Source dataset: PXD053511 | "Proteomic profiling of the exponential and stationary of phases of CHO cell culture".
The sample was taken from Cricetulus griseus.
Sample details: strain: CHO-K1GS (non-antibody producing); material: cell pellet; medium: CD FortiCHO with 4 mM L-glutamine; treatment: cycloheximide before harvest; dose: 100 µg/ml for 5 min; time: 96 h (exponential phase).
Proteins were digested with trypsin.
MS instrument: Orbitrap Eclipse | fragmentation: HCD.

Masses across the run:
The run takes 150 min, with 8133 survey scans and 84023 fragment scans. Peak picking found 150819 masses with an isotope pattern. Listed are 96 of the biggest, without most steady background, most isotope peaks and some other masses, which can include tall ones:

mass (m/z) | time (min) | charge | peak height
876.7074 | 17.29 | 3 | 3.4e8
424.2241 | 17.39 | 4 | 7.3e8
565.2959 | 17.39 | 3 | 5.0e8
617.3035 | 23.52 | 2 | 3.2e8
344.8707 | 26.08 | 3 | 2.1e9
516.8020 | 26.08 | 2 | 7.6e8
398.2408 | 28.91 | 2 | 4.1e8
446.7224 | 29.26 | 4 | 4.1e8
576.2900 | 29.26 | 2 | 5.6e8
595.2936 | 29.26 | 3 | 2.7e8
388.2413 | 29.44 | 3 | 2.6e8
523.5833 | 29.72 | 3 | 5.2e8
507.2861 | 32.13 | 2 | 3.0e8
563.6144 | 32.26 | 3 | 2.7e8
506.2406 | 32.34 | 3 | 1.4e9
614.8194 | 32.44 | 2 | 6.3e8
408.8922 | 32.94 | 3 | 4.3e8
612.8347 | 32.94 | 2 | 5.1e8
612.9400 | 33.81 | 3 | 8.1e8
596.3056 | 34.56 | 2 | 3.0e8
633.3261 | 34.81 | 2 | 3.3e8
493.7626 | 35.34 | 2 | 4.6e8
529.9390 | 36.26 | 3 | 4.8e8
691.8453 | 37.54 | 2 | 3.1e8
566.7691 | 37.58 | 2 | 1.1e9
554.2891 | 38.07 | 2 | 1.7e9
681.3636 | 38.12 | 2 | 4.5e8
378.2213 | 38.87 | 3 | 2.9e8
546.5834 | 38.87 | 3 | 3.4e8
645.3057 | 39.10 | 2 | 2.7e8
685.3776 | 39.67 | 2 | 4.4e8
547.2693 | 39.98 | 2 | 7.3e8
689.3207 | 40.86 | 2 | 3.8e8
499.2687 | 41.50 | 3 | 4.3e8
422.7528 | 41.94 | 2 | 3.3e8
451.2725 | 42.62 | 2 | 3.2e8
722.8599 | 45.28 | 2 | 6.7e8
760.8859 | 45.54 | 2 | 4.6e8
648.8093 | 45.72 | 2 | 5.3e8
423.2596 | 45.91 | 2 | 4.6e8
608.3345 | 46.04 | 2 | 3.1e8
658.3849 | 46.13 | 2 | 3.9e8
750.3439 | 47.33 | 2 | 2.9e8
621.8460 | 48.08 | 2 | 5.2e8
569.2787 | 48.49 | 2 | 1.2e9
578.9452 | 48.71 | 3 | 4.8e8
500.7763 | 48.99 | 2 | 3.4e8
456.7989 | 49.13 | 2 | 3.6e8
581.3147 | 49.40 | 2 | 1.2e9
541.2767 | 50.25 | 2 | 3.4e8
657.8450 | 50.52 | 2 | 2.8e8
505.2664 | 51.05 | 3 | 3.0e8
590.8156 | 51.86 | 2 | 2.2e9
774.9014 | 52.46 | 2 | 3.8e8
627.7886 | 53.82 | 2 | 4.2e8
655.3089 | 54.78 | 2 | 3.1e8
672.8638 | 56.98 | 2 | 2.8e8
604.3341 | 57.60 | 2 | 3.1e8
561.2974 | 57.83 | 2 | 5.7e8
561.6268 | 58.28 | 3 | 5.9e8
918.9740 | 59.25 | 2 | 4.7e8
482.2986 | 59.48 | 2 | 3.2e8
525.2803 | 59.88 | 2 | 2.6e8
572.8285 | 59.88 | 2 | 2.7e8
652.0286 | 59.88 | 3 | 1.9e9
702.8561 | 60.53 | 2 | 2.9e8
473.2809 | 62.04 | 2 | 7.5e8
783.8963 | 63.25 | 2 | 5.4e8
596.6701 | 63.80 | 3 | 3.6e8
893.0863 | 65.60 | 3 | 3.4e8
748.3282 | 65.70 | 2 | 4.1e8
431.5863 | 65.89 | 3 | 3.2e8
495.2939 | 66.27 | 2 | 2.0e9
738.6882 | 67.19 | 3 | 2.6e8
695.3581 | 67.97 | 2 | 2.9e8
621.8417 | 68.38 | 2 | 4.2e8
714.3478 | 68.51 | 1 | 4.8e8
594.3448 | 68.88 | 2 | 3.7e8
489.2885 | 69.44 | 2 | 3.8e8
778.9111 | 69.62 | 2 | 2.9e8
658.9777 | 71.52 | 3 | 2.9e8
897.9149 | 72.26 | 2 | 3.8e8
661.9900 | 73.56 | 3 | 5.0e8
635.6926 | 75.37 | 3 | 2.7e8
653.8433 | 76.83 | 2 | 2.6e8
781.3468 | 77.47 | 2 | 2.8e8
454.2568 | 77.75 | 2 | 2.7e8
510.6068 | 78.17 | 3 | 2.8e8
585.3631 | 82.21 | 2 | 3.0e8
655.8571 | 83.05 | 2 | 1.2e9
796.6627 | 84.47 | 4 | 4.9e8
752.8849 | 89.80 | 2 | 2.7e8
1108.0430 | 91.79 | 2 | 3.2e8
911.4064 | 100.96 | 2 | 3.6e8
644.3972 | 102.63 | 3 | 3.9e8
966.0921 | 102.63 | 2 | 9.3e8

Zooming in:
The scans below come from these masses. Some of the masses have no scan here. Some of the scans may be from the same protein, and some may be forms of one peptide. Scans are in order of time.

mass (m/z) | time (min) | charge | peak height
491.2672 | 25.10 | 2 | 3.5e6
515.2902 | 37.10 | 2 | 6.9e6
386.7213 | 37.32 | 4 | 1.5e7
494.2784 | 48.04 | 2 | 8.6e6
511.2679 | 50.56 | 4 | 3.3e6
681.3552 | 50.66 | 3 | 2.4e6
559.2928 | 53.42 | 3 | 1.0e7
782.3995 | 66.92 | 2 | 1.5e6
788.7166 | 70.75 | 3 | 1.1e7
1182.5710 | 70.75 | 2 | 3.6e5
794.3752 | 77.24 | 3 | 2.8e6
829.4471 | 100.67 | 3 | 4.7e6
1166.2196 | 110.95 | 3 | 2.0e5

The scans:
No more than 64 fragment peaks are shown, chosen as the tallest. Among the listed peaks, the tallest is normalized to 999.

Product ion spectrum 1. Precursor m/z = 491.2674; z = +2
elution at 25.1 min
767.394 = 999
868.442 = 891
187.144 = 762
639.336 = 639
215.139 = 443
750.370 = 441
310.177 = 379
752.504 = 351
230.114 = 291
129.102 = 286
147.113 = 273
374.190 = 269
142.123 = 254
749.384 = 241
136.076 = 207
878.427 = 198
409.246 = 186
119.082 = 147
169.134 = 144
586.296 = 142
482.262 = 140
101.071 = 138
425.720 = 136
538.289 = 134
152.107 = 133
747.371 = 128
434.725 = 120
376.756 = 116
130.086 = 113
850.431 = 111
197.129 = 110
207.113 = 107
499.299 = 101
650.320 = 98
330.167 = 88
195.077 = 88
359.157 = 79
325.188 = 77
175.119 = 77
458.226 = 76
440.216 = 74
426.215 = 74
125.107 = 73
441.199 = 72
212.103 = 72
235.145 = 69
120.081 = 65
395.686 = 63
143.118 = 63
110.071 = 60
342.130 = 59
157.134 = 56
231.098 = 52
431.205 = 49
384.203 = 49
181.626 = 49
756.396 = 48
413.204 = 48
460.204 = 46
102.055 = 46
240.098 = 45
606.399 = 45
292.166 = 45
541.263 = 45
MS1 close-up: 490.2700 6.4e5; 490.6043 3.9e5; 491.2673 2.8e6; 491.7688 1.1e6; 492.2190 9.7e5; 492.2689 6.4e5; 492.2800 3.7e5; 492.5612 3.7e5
Hits: {"LTQTEVYK": "99%"}
From: Fatty acid synthase (Fasn, G3GXD7)
Fragment matches:
147.113: y(1)
310.177: y(2)
409.246: y(3)
538.289: y(4)
639.336: y(5)
767.394: y(6)
384.203: y(6)^2
868.442: y(7)
434.725: y(7)^2
215.139: b(2)
129.102: y(1)-H2O
130.086: y(1)-NH3
292.166: y(2)-H2O
749.384: y(6)-H2O
750.370: y(6)-NH3
850.431: y(7)-H2O
425.720: y(7)-H2O^2
426.215: y(7)-NH3^2
197.129: b(2)-H2O
325.188: b(3)-H2O
187.144: a(2)
482.262: parent-H2O^2
212.103: int(TQ-H2O)
230.114: int(TQ)
231.098: int(TE)
330.167: int(TEV)
359.157: int(QTE)
458.226: int(QTEV)
460.204: int(TQTE)
101.071: Q immonium
102.055: E immonium
136.076: Y immonium

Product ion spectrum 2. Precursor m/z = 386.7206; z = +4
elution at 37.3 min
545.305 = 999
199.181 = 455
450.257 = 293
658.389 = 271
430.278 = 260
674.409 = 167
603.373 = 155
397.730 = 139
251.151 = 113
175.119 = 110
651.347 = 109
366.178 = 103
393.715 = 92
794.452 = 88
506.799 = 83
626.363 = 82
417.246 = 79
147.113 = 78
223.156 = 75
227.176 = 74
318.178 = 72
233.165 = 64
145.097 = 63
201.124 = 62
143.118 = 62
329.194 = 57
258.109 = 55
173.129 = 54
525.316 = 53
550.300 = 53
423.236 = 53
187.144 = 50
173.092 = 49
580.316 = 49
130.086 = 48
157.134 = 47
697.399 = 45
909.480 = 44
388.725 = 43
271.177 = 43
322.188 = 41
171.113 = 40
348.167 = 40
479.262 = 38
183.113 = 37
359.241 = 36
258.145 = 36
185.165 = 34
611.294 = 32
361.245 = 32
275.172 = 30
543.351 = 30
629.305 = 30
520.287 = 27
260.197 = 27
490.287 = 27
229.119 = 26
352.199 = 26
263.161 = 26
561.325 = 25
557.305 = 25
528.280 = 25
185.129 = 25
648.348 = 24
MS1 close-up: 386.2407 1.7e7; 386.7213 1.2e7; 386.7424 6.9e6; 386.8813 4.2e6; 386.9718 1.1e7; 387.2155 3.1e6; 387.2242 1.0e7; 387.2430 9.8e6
Hits: {"VTAIHIDPATHLQK": "99%"}
From: Fatty acid synthase (Fasn, G3GXD7)
Fragment matches:
147.113: y(1)
275.172: y(2)
525.316: y(4)
263.161: y(4)^2
626.363: y(5)
697.399: y(6)
794.452: y(7)
397.730: y(7)^2
909.480: y(8)
580.316: y(10)^2
201.124: b(2)
130.086: y(1)-NH3
258.145: y(2)-NH3
388.725: y(7)-H2O^2
183.113: b(2)-H2O
173.129: a(2)

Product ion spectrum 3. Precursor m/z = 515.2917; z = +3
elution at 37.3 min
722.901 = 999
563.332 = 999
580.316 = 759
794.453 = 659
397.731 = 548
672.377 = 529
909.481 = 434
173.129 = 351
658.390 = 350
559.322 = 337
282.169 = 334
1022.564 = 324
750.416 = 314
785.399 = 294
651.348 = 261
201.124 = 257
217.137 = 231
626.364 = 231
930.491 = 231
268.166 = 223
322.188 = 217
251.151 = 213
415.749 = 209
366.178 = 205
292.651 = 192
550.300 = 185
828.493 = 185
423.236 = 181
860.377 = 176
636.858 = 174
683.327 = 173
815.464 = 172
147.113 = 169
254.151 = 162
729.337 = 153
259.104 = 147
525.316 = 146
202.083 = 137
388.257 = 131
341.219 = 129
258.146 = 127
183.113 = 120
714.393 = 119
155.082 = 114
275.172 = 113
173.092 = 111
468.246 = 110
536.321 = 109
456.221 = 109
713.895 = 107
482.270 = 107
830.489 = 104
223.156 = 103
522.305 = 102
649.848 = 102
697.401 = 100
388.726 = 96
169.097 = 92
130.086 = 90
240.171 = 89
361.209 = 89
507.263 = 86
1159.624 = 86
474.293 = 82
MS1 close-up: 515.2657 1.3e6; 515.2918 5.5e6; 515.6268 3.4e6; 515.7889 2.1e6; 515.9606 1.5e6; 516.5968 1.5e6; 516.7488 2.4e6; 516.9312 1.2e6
Same neutral mass as scan 2, at another charge and at about the same time. The peaks in common include scan 2's y(2), y(4), y(5), y(6), y(7), y(7)^2, y(8) and y(10)^2.
Hits: {"VTAIHIDPATHLQK": "99%"}
From: Fatty acid synthase (Fasn, G3GXD7)
Fragment matches:
147.113: y(1)
275.172: y(2)
388.257: y(3)
525.316: y(4)
626.364: y(5)
697.401: y(6)
794.453: y(7)
397.731: y(7)^2
909.481: y(8)
1022.564: y(9)
1159.624: y(10)
580.316: y(10)^2
636.858: y(11)^2
672.377: y(12)^2
722.901: y(13)^2
482.270: y(13)^3
201.124: b(2)
522.305: b(5)
750.416: b(7)
130.086: y(1)-NH3
258.146: y(2)-NH3
388.726: y(7)-H2O^2
713.895: y(13)-H2O^2
714.393: y(13)-NH3^2
183.113: b(2)-H2O
254.151: b(3)-H2O
173.129: a(2)
155.082: int(TA-H2O)
169.097: int(PA)
173.092: int(TA)
223.156: int(IH-CO)
251.151: int(IH)
322.188: int(AIH)
366.178: int(HID)
423.236: int(TAIH)
Likely also present: NSGLVSVTPR, 2+, precursor 515.29. Ions: b(2) 202.083, b(3) 259.104, y(5) 559.322, y(6) 658.390, y(8) 828.493

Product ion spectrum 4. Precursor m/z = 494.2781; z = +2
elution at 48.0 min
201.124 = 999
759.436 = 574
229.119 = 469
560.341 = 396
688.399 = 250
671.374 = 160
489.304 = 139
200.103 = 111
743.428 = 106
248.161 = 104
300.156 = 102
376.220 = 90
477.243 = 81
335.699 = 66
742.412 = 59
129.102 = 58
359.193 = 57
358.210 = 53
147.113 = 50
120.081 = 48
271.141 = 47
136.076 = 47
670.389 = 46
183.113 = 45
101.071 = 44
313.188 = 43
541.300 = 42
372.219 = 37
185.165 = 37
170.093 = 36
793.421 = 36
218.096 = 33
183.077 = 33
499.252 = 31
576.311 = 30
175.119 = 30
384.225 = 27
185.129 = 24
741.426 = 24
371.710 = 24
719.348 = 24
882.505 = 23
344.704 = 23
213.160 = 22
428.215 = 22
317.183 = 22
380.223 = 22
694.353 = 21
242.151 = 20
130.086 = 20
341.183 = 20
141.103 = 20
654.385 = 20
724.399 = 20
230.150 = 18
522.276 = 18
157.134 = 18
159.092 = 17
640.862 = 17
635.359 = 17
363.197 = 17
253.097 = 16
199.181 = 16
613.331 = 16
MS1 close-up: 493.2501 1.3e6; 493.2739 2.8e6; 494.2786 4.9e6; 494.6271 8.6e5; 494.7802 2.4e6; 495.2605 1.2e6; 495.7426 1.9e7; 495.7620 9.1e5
Hits: {"DLAQALQTK": "99%"}
From: Fatty acid synthase (Fasn, G3GXD7)
Fragment matches:
147.113: y(1)
248.161: y(2)
376.220: y(3)
489.304: y(4)
560.341: y(5)
688.399: y(6)
344.704: y(6)^2
759.436: y(7)
380.223: y(7)^2
229.119: b(2)
300.156: b(3)
428.215: b(4)
499.252: b(5)
129.102: y(1)-H2O
130.086: y(1)-NH3
230.150: y(2)-H2O
358.210: y(3)-H2O
359.193: y(3)-NH3
670.389: y(6)-H2O
671.374: y(6)-NH3
335.699: y(6)-H2O^2
741.426: y(7)-H2O
742.412: y(7)-NH3
371.710: y(7)-NH3^2
201.124: a(2)
157.134: int(LA-CO)
185.129: int(LA)
200.103: int(AQ)
242.151: int(LQ)
271.141: int(AQA)
313.188: int(LAQ)
384.225: int(LAQA)
101.071: Q immonium

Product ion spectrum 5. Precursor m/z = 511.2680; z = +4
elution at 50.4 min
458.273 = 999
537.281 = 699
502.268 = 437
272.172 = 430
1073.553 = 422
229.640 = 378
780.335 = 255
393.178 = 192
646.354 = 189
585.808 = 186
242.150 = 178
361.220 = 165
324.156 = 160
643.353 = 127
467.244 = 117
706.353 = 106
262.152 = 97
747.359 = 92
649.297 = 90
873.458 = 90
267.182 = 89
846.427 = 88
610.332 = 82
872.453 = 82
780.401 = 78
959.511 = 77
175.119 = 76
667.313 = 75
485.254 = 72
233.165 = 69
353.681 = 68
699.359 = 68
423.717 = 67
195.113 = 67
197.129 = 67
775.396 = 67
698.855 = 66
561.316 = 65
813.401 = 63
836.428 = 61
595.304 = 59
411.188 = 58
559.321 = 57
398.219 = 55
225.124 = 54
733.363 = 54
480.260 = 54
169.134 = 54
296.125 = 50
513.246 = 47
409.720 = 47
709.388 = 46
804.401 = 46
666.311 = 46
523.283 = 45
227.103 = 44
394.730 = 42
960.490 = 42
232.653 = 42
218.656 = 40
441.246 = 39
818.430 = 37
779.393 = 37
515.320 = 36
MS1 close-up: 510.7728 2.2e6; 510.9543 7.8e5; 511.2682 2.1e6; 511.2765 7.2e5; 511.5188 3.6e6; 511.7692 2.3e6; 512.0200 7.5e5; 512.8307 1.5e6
Hits: {"LFDHPHVLNPPESTPVSR": "99%"}
From: Fatty acid synthase (Fasn, G3GXD7)
Fragment matches:
175.119: y(1)
262.152: y(2)
361.220: y(3)
458.273: y(4)
229.640: y(4)^2
559.321: y(5)
646.354: y(6)
775.396: y(7)
872.453: y(8)
485.254: y(9)^2
513.246: b(4)
747.359: b(6)
846.427: b(7)
423.717: b(7)^2
959.511: b(8)
480.260: b(8)^2
1073.553: b(9)
537.281: b(9)^2
585.808: b(10)^2
698.855: b(12)^2
441.246: y(4)-NH3
733.363: b(13)-H2O^2
233.165: a(2)
818.430: a(7)
169.134: int(PV-CO)
195.113: int(PP)
197.129: int(PV)
227.103: int(PE)
324.156: int(PPE)
411.188: int(PPES)
561.316: int(PHVLN)
699.359: b(12)^2+i
873.458: y(8)+i

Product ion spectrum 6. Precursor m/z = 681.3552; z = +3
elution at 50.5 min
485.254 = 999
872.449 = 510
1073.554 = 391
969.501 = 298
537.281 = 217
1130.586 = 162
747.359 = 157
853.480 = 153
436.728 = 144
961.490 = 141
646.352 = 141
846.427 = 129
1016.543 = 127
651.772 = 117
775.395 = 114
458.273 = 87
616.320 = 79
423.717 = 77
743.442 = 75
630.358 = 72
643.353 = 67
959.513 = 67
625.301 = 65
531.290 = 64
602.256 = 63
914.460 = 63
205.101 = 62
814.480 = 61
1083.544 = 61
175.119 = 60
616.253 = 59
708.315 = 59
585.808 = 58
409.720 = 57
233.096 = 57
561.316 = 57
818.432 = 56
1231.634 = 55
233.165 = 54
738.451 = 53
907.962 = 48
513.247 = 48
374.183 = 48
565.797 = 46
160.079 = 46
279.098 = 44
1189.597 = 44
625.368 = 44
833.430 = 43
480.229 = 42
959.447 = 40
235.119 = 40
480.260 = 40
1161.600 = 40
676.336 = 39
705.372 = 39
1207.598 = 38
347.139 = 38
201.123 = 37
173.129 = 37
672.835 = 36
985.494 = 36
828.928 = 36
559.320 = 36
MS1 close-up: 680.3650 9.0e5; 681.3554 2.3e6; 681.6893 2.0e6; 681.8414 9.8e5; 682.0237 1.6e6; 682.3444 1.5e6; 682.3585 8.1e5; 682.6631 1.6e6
The same neutral mass as scan 5, in a different charge state and at about the same time. Shared peaks include that scan's b(10)^2, y(1), y(4), y(5), y(6), y(7), y(8) and y(9)^2.
Hits: {"LFDHPHVLNPPESTPVSR": "99%"}
From: Fatty acid synthase (Fasn, G3GXD7)
Fragment matches:
175.119: y(1)
458.273: y(4)
559.320: y(5)
646.352: y(6)
775.395: y(7)
872.449: y(8)
436.728: y(8)^2
969.501: y(9)
485.254: y(9)^2
1083.544: y(10)
513.247: b(4)
747.359: b(6)
374.183: b(6)^2
846.427: b(7)
423.717: b(7)^2
959.513: b(8)
480.260: b(8)^2
1073.554: b(9)
537.281: b(9)^2
585.808: b(10)^2
233.165: a(2)
818.432: a(7)
235.119: int(HP)
561.316: int(PHVLN)

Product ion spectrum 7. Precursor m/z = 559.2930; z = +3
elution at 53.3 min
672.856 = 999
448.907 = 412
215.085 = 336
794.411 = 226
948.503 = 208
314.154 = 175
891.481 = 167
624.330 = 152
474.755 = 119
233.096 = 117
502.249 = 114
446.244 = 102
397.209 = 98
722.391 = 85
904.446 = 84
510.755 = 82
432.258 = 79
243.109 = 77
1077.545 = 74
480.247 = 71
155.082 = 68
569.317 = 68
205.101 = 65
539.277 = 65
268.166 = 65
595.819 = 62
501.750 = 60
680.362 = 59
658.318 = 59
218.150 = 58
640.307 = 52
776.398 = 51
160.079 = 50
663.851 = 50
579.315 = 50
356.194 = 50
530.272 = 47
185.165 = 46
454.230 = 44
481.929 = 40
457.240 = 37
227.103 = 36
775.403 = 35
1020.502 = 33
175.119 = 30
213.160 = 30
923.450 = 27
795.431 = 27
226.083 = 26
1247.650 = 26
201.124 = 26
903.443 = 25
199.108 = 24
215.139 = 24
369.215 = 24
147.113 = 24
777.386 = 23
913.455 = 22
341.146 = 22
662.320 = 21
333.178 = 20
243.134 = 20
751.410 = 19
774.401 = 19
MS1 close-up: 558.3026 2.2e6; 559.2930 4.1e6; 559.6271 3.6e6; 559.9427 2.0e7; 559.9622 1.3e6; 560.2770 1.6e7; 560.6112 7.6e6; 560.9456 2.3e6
Hits: {"MTVPGLEGPPQHGLSR": "99%"}
From: Fatty acid synthase (Fasn, G3GXD7)
Fragment matches:
175.119: y(1)
432.258: y(4)
569.317: y(5)
891.481: y(8)
446.244: y(8)^2
948.503: y(9)
474.755: y(9)^2
1077.545: y(10)
539.277: y(10)^2
595.819: y(11)^2
1247.650: y(12)
624.330: y(12)^2
672.856: y(13)^2
448.907: y(13)^3
722.391: y(14)^2
481.929: y(14)^3
233.096: b(2)
530.272: y(10)-H2O^2
663.851: y(13)-H2O^2
215.085: b(2)-H2O
314.154: b(3)-H2O
205.101: a(2)
155.082: int(PG)
201.124: int(TV)
215.139: int(LE-CO)
243.134: int(LE)
268.166: int(PGL)
397.209: int(PGLE)
454.230: int(PGLEG)

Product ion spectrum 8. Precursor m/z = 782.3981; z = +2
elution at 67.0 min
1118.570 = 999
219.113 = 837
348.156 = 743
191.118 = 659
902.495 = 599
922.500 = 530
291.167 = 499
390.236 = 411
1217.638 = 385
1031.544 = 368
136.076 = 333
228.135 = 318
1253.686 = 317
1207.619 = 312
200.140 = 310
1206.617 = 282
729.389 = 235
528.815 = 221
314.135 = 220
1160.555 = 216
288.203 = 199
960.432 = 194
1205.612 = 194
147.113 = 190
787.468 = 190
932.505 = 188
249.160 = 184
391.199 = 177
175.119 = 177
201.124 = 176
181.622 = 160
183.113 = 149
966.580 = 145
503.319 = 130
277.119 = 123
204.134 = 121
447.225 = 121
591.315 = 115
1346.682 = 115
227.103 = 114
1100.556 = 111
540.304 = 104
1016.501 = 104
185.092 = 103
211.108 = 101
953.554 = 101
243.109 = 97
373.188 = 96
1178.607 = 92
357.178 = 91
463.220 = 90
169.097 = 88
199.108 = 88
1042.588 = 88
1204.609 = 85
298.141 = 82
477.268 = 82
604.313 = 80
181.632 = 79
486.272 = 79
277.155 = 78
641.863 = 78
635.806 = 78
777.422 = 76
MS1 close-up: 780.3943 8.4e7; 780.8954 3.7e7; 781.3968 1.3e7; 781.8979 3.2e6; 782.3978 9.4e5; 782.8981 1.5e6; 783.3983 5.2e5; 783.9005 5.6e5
Hits: {"AFEVSENGNLIVSGK": "90%"}
From: Fatty acid synthase (Fasn, G3GXD7)
Fragment matches:
147.113: y(1)
204.134: y(2)
291.167: y(3)
390.236: y(4)
503.319: y(5)
787.468: y(8)
219.113: b(2)
348.156: b(3)
447.225: b(4)
1100.556: y(11)-NH3
191.118: a(2)
463.220: int(FEVS)

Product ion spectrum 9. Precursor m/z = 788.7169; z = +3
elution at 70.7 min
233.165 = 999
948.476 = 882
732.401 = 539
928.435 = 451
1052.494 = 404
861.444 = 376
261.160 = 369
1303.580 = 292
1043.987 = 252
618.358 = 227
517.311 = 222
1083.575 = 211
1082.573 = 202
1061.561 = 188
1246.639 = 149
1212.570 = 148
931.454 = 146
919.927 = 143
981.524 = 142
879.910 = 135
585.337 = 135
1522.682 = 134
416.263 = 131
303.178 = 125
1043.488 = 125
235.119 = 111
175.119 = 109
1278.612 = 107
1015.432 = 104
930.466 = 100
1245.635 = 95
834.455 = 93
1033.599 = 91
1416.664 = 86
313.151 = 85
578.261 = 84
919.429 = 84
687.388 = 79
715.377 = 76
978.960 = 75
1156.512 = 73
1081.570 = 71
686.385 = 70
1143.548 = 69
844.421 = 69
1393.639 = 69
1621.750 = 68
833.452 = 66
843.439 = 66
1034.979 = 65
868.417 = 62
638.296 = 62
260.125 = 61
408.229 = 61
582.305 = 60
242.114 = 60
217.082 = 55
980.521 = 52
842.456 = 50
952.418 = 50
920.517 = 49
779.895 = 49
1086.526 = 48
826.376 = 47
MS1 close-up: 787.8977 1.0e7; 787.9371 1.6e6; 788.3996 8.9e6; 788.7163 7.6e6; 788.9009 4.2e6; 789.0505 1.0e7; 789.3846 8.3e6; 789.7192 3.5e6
Hits: {"FIFTPHVEDGC[Carbamidomethyl]LSENTTLQR": "99%"}
From: Fatty acid synthase (Fasn, G3GXD7)
Fragment matches:
175.119: y(1)
303.178: y(2)
416.263: y(3)
517.311: y(4)
618.358: y(5)
732.401: y(6)
861.444: y(7)
948.476: y(8)
1061.561: y(9)
1278.612: y(11)
1393.639: y(12)
1522.682: y(13)
1621.750: y(14)
879.910: y(15)^2
928.435: y(16)^2
978.960: y(17)^2
1052.494: y(18)^2
261.160: b(2)
408.229: b(3)
842.456: b(7)
1086.526: b(9)
1143.548: b(10)
1303.580: b(11)
1416.664: b(12)
715.377: y(6)-NH3
843.439: y(7)-H2O
844.421: y(7)-NH3
930.466: y(8)-H2O
931.454: y(8)-NH3
919.429: y(16)-H2O^2
919.927: y(16)-NH3^2
1043.488: y(18)-H2O^2
1043.987: y(18)-NH3^2
233.165: a(2)
217.082: int(SE)
235.119: int(PH)
578.261: int(PHVED)

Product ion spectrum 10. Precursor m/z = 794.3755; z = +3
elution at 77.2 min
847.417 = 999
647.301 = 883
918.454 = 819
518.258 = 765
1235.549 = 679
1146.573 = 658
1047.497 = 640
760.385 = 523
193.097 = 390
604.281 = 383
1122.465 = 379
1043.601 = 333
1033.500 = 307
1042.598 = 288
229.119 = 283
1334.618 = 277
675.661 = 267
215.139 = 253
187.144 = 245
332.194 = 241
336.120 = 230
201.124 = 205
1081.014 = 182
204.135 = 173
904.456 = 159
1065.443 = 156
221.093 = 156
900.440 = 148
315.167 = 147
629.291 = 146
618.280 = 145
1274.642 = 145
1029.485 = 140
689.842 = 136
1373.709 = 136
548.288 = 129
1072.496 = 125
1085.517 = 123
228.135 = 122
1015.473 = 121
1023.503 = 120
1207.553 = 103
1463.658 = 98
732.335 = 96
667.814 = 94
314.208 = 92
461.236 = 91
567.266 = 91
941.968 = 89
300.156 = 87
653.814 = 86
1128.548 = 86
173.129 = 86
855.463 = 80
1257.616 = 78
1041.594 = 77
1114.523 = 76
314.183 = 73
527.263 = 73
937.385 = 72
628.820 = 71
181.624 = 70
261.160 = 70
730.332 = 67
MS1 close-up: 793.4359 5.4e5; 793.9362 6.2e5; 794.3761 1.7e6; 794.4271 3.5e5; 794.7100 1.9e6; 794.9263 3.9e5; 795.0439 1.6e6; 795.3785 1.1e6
Hits: {"GYDYGPHFQGIVEASLEGEQGK": "99%"}
From: Fatty acid synthase (Fasn, G3GXD7)
Fragment matches:
204.135: y(2)
332.194: y(3)
461.236: y(4)
518.258: y(5)
647.301: y(6)
760.385: y(7)
847.417: y(8)
918.454: y(9)
1047.497: y(10)
1146.573: y(11)
941.968: y(18)^2
1023.503: y(19)^2
1081.014: y(20)^2
221.093: b(2)
336.120: b(3)
937.385: b(8)
1065.443: b(9)
1122.465: b(10)
1235.549: b(11)
618.280: b(11)^2
1334.618: b(12)
667.814: b(12)^2
1463.658: b(13)
732.335: b(13)^2
314.183: y(3)-H2O
315.167: y(3)-NH3
629.291: y(6)-H2O
900.440: y(9)-H2O
1029.485: y(10)-H2O
1128.548: y(11)-H2O
904.456: y(17)-H2O^2
1072.496: y(20)-NH3^2
193.097: a(2)
1207.553: a(11)
173.129: int(SL-CO)
201.124: int(SL)
229.119: int(VE)
300.156: int(VEA)
567.266: int(PHFQG)

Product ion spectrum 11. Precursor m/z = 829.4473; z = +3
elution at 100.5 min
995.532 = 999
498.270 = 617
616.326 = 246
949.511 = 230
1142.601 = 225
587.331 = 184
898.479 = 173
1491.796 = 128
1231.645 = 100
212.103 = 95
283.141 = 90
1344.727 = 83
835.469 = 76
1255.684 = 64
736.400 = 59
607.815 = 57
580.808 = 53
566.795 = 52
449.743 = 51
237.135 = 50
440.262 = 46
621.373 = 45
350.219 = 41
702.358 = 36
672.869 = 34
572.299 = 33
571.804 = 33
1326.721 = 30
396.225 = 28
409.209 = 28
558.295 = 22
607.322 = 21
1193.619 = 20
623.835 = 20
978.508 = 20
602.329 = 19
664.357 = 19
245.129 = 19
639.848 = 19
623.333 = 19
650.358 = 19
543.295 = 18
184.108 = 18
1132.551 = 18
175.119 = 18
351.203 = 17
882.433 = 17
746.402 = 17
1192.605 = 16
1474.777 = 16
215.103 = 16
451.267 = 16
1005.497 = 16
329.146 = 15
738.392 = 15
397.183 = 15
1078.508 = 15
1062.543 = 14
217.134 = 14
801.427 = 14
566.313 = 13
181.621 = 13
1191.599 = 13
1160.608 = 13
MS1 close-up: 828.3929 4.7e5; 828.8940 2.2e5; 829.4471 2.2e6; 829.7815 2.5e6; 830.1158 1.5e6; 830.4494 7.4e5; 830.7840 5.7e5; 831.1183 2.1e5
Hits: {"VHLTGIDVNPNALFPPVDFPAPR": "99%"}
From: Fatty acid synthase (Fasn, G3GXD7)
Fragment matches:
175.119: y(1)
440.262: y(4)
587.331: y(5)
702.358: y(6)
801.427: y(7)
898.479: y(8)
449.743: y(8)^2
995.532: y(9)
498.270: y(9)^2
1142.601: y(10)
571.804: y(10)^2
1255.684: y(11)
1326.721: y(12)
237.135: b(2)
350.219: b(3)
451.267: b(4)
621.373: b(6)
736.400: b(7)
835.469: b(8)
949.511: b(9)
1160.608: b(11)
580.808: b(11)^2
1231.645: b(12)
616.326: b(12)^2
1344.727: b(13)
672.869: b(13)^2
1491.796: b(14)
746.402: b(14)^2
978.508: y(9)-NH3
217.134: b(4)-H2O^2
572.299: b(11)-NH3^2
607.322: b(12)-H2O^2
607.815: b(12)-NH3^2
664.357: b(13)-NH3^2
1474.777: b(14)-NH3
184.108: int(NP-CO)
212.103: int(NP)
215.103: int(DV)
245.129: int(FP)
283.141: int(PNA)
329.146: int(DVN)
396.225: int(PNAL)
397.183: int(NPNA)
409.209: int(PPVD)
543.295: int(PNALF)

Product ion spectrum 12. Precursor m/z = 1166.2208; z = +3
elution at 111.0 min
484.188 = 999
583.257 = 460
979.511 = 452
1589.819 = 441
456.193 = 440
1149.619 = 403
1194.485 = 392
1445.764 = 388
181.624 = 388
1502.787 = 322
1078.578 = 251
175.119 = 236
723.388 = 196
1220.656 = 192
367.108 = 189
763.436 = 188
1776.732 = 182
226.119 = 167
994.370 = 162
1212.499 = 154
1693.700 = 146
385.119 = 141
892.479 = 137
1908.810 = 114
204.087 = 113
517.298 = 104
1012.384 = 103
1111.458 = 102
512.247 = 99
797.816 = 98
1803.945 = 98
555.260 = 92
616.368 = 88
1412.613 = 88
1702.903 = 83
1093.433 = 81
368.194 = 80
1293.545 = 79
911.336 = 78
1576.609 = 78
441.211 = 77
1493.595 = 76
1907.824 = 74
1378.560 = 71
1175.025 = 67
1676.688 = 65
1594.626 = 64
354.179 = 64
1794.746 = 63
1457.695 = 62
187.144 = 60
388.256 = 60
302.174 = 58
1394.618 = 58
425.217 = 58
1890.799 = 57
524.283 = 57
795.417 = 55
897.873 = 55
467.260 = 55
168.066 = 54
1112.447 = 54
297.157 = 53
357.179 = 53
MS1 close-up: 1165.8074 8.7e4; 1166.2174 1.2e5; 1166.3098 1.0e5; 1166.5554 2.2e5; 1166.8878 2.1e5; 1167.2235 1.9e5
Hits: {"C[Pyro-carbamidomethyl]PSGVVPAC[Carbamidomethyl]HNSEDTVTISGPQAAVSEFVEQLK": "70%"}
From: Fatty acid synthase (Fasn, G3GXD7), if the peptide is right
Fragment matches:
388.256: y(3)
517.298: y(4)
616.368: y(5)
763.436: y(6)
892.479: y(7)
979.511: y(8)
1078.578: y(9)
1149.619: y(10)
1220.656: y(11)
1445.764: y(13)
723.388: y(13)^2
1502.787: y(14)
1589.819: y(15)
795.417: y(15)^2
1702.903: y(16)
1803.945: y(17)
1457.695: y(27)^2
385.119: b(4)
484.188: b(5)
583.257: b(6)
1378.560: b(13)
1493.595: b(14)
1594.626: b(15)
797.816: b(15)^2
1693.700: b(16)
1794.746: b(17)
897.873: b(17)^2
1907.824: b(18)
367.108: b(4)-H2O
1576.609: b(15)-H2O
1676.688: b(16)-NH3
1776.732: b(17)-H2O
1890.799: b(18)-NH3
456.193: a(5)
555.260: a(6)
226.119: int(PQ)
297.157: int(PQA)
302.174: int(TVT)
354.179: int(GPQA)
357.179: int(VEQ)
368.194: int(PQAA)
467.260: int(PQAAV)

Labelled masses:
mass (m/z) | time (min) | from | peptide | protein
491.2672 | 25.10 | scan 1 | LTQTEVYK | Fasn
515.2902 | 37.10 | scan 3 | VTAIHIDPATHLQK | Fasn
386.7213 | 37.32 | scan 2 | VTAIHIDPATHLQK | Fasn
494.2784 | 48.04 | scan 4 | DLAQALQTK | Fasn
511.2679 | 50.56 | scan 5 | LFDHPHVLNPPESTPVSR | Fasn
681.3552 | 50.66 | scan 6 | LFDHPHVLNPPESTPVSR | Fasn
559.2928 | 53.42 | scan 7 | MTVPGLEGPPQHGLSR | Fasn
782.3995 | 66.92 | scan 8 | AFEVSENGNLIVSGK | Fasn
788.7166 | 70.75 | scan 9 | FIFTPHVEDGC[Carbamidomethyl]LSENTTLQR | Fasn
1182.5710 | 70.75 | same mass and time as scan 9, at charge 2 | FIFTPHVEDGC[Carbamidomethyl]LSENTTLQR | Fasn
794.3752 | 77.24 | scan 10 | GYDYGPHFQGIVEASLEGEQGK | Fasn
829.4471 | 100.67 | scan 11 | VHLTGIDVNPNALFPPVDFPAPR | Fasn
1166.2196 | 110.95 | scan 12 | C[Pyro-carbamidomethyl]PSGVVPAC[Carbamidomethyl]HNSEDTVTISGPQAAVSEFVEQLK (uncertain) | Fasn, if the peptide is right

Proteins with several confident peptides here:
- Scans 1, 2, 3, 4, 5, 6, 7, 8, 9, 10 and 11: 9 peptides of Fatty acid synthase (Fasn, G3GXD7). These scans cover residues 803-825, 943-957, 968-993, 999-1020, 1053-1066, 1118-1137, 1144-1152 and 1160-1175 of its 2503 residues. Scan 12 may belong here too.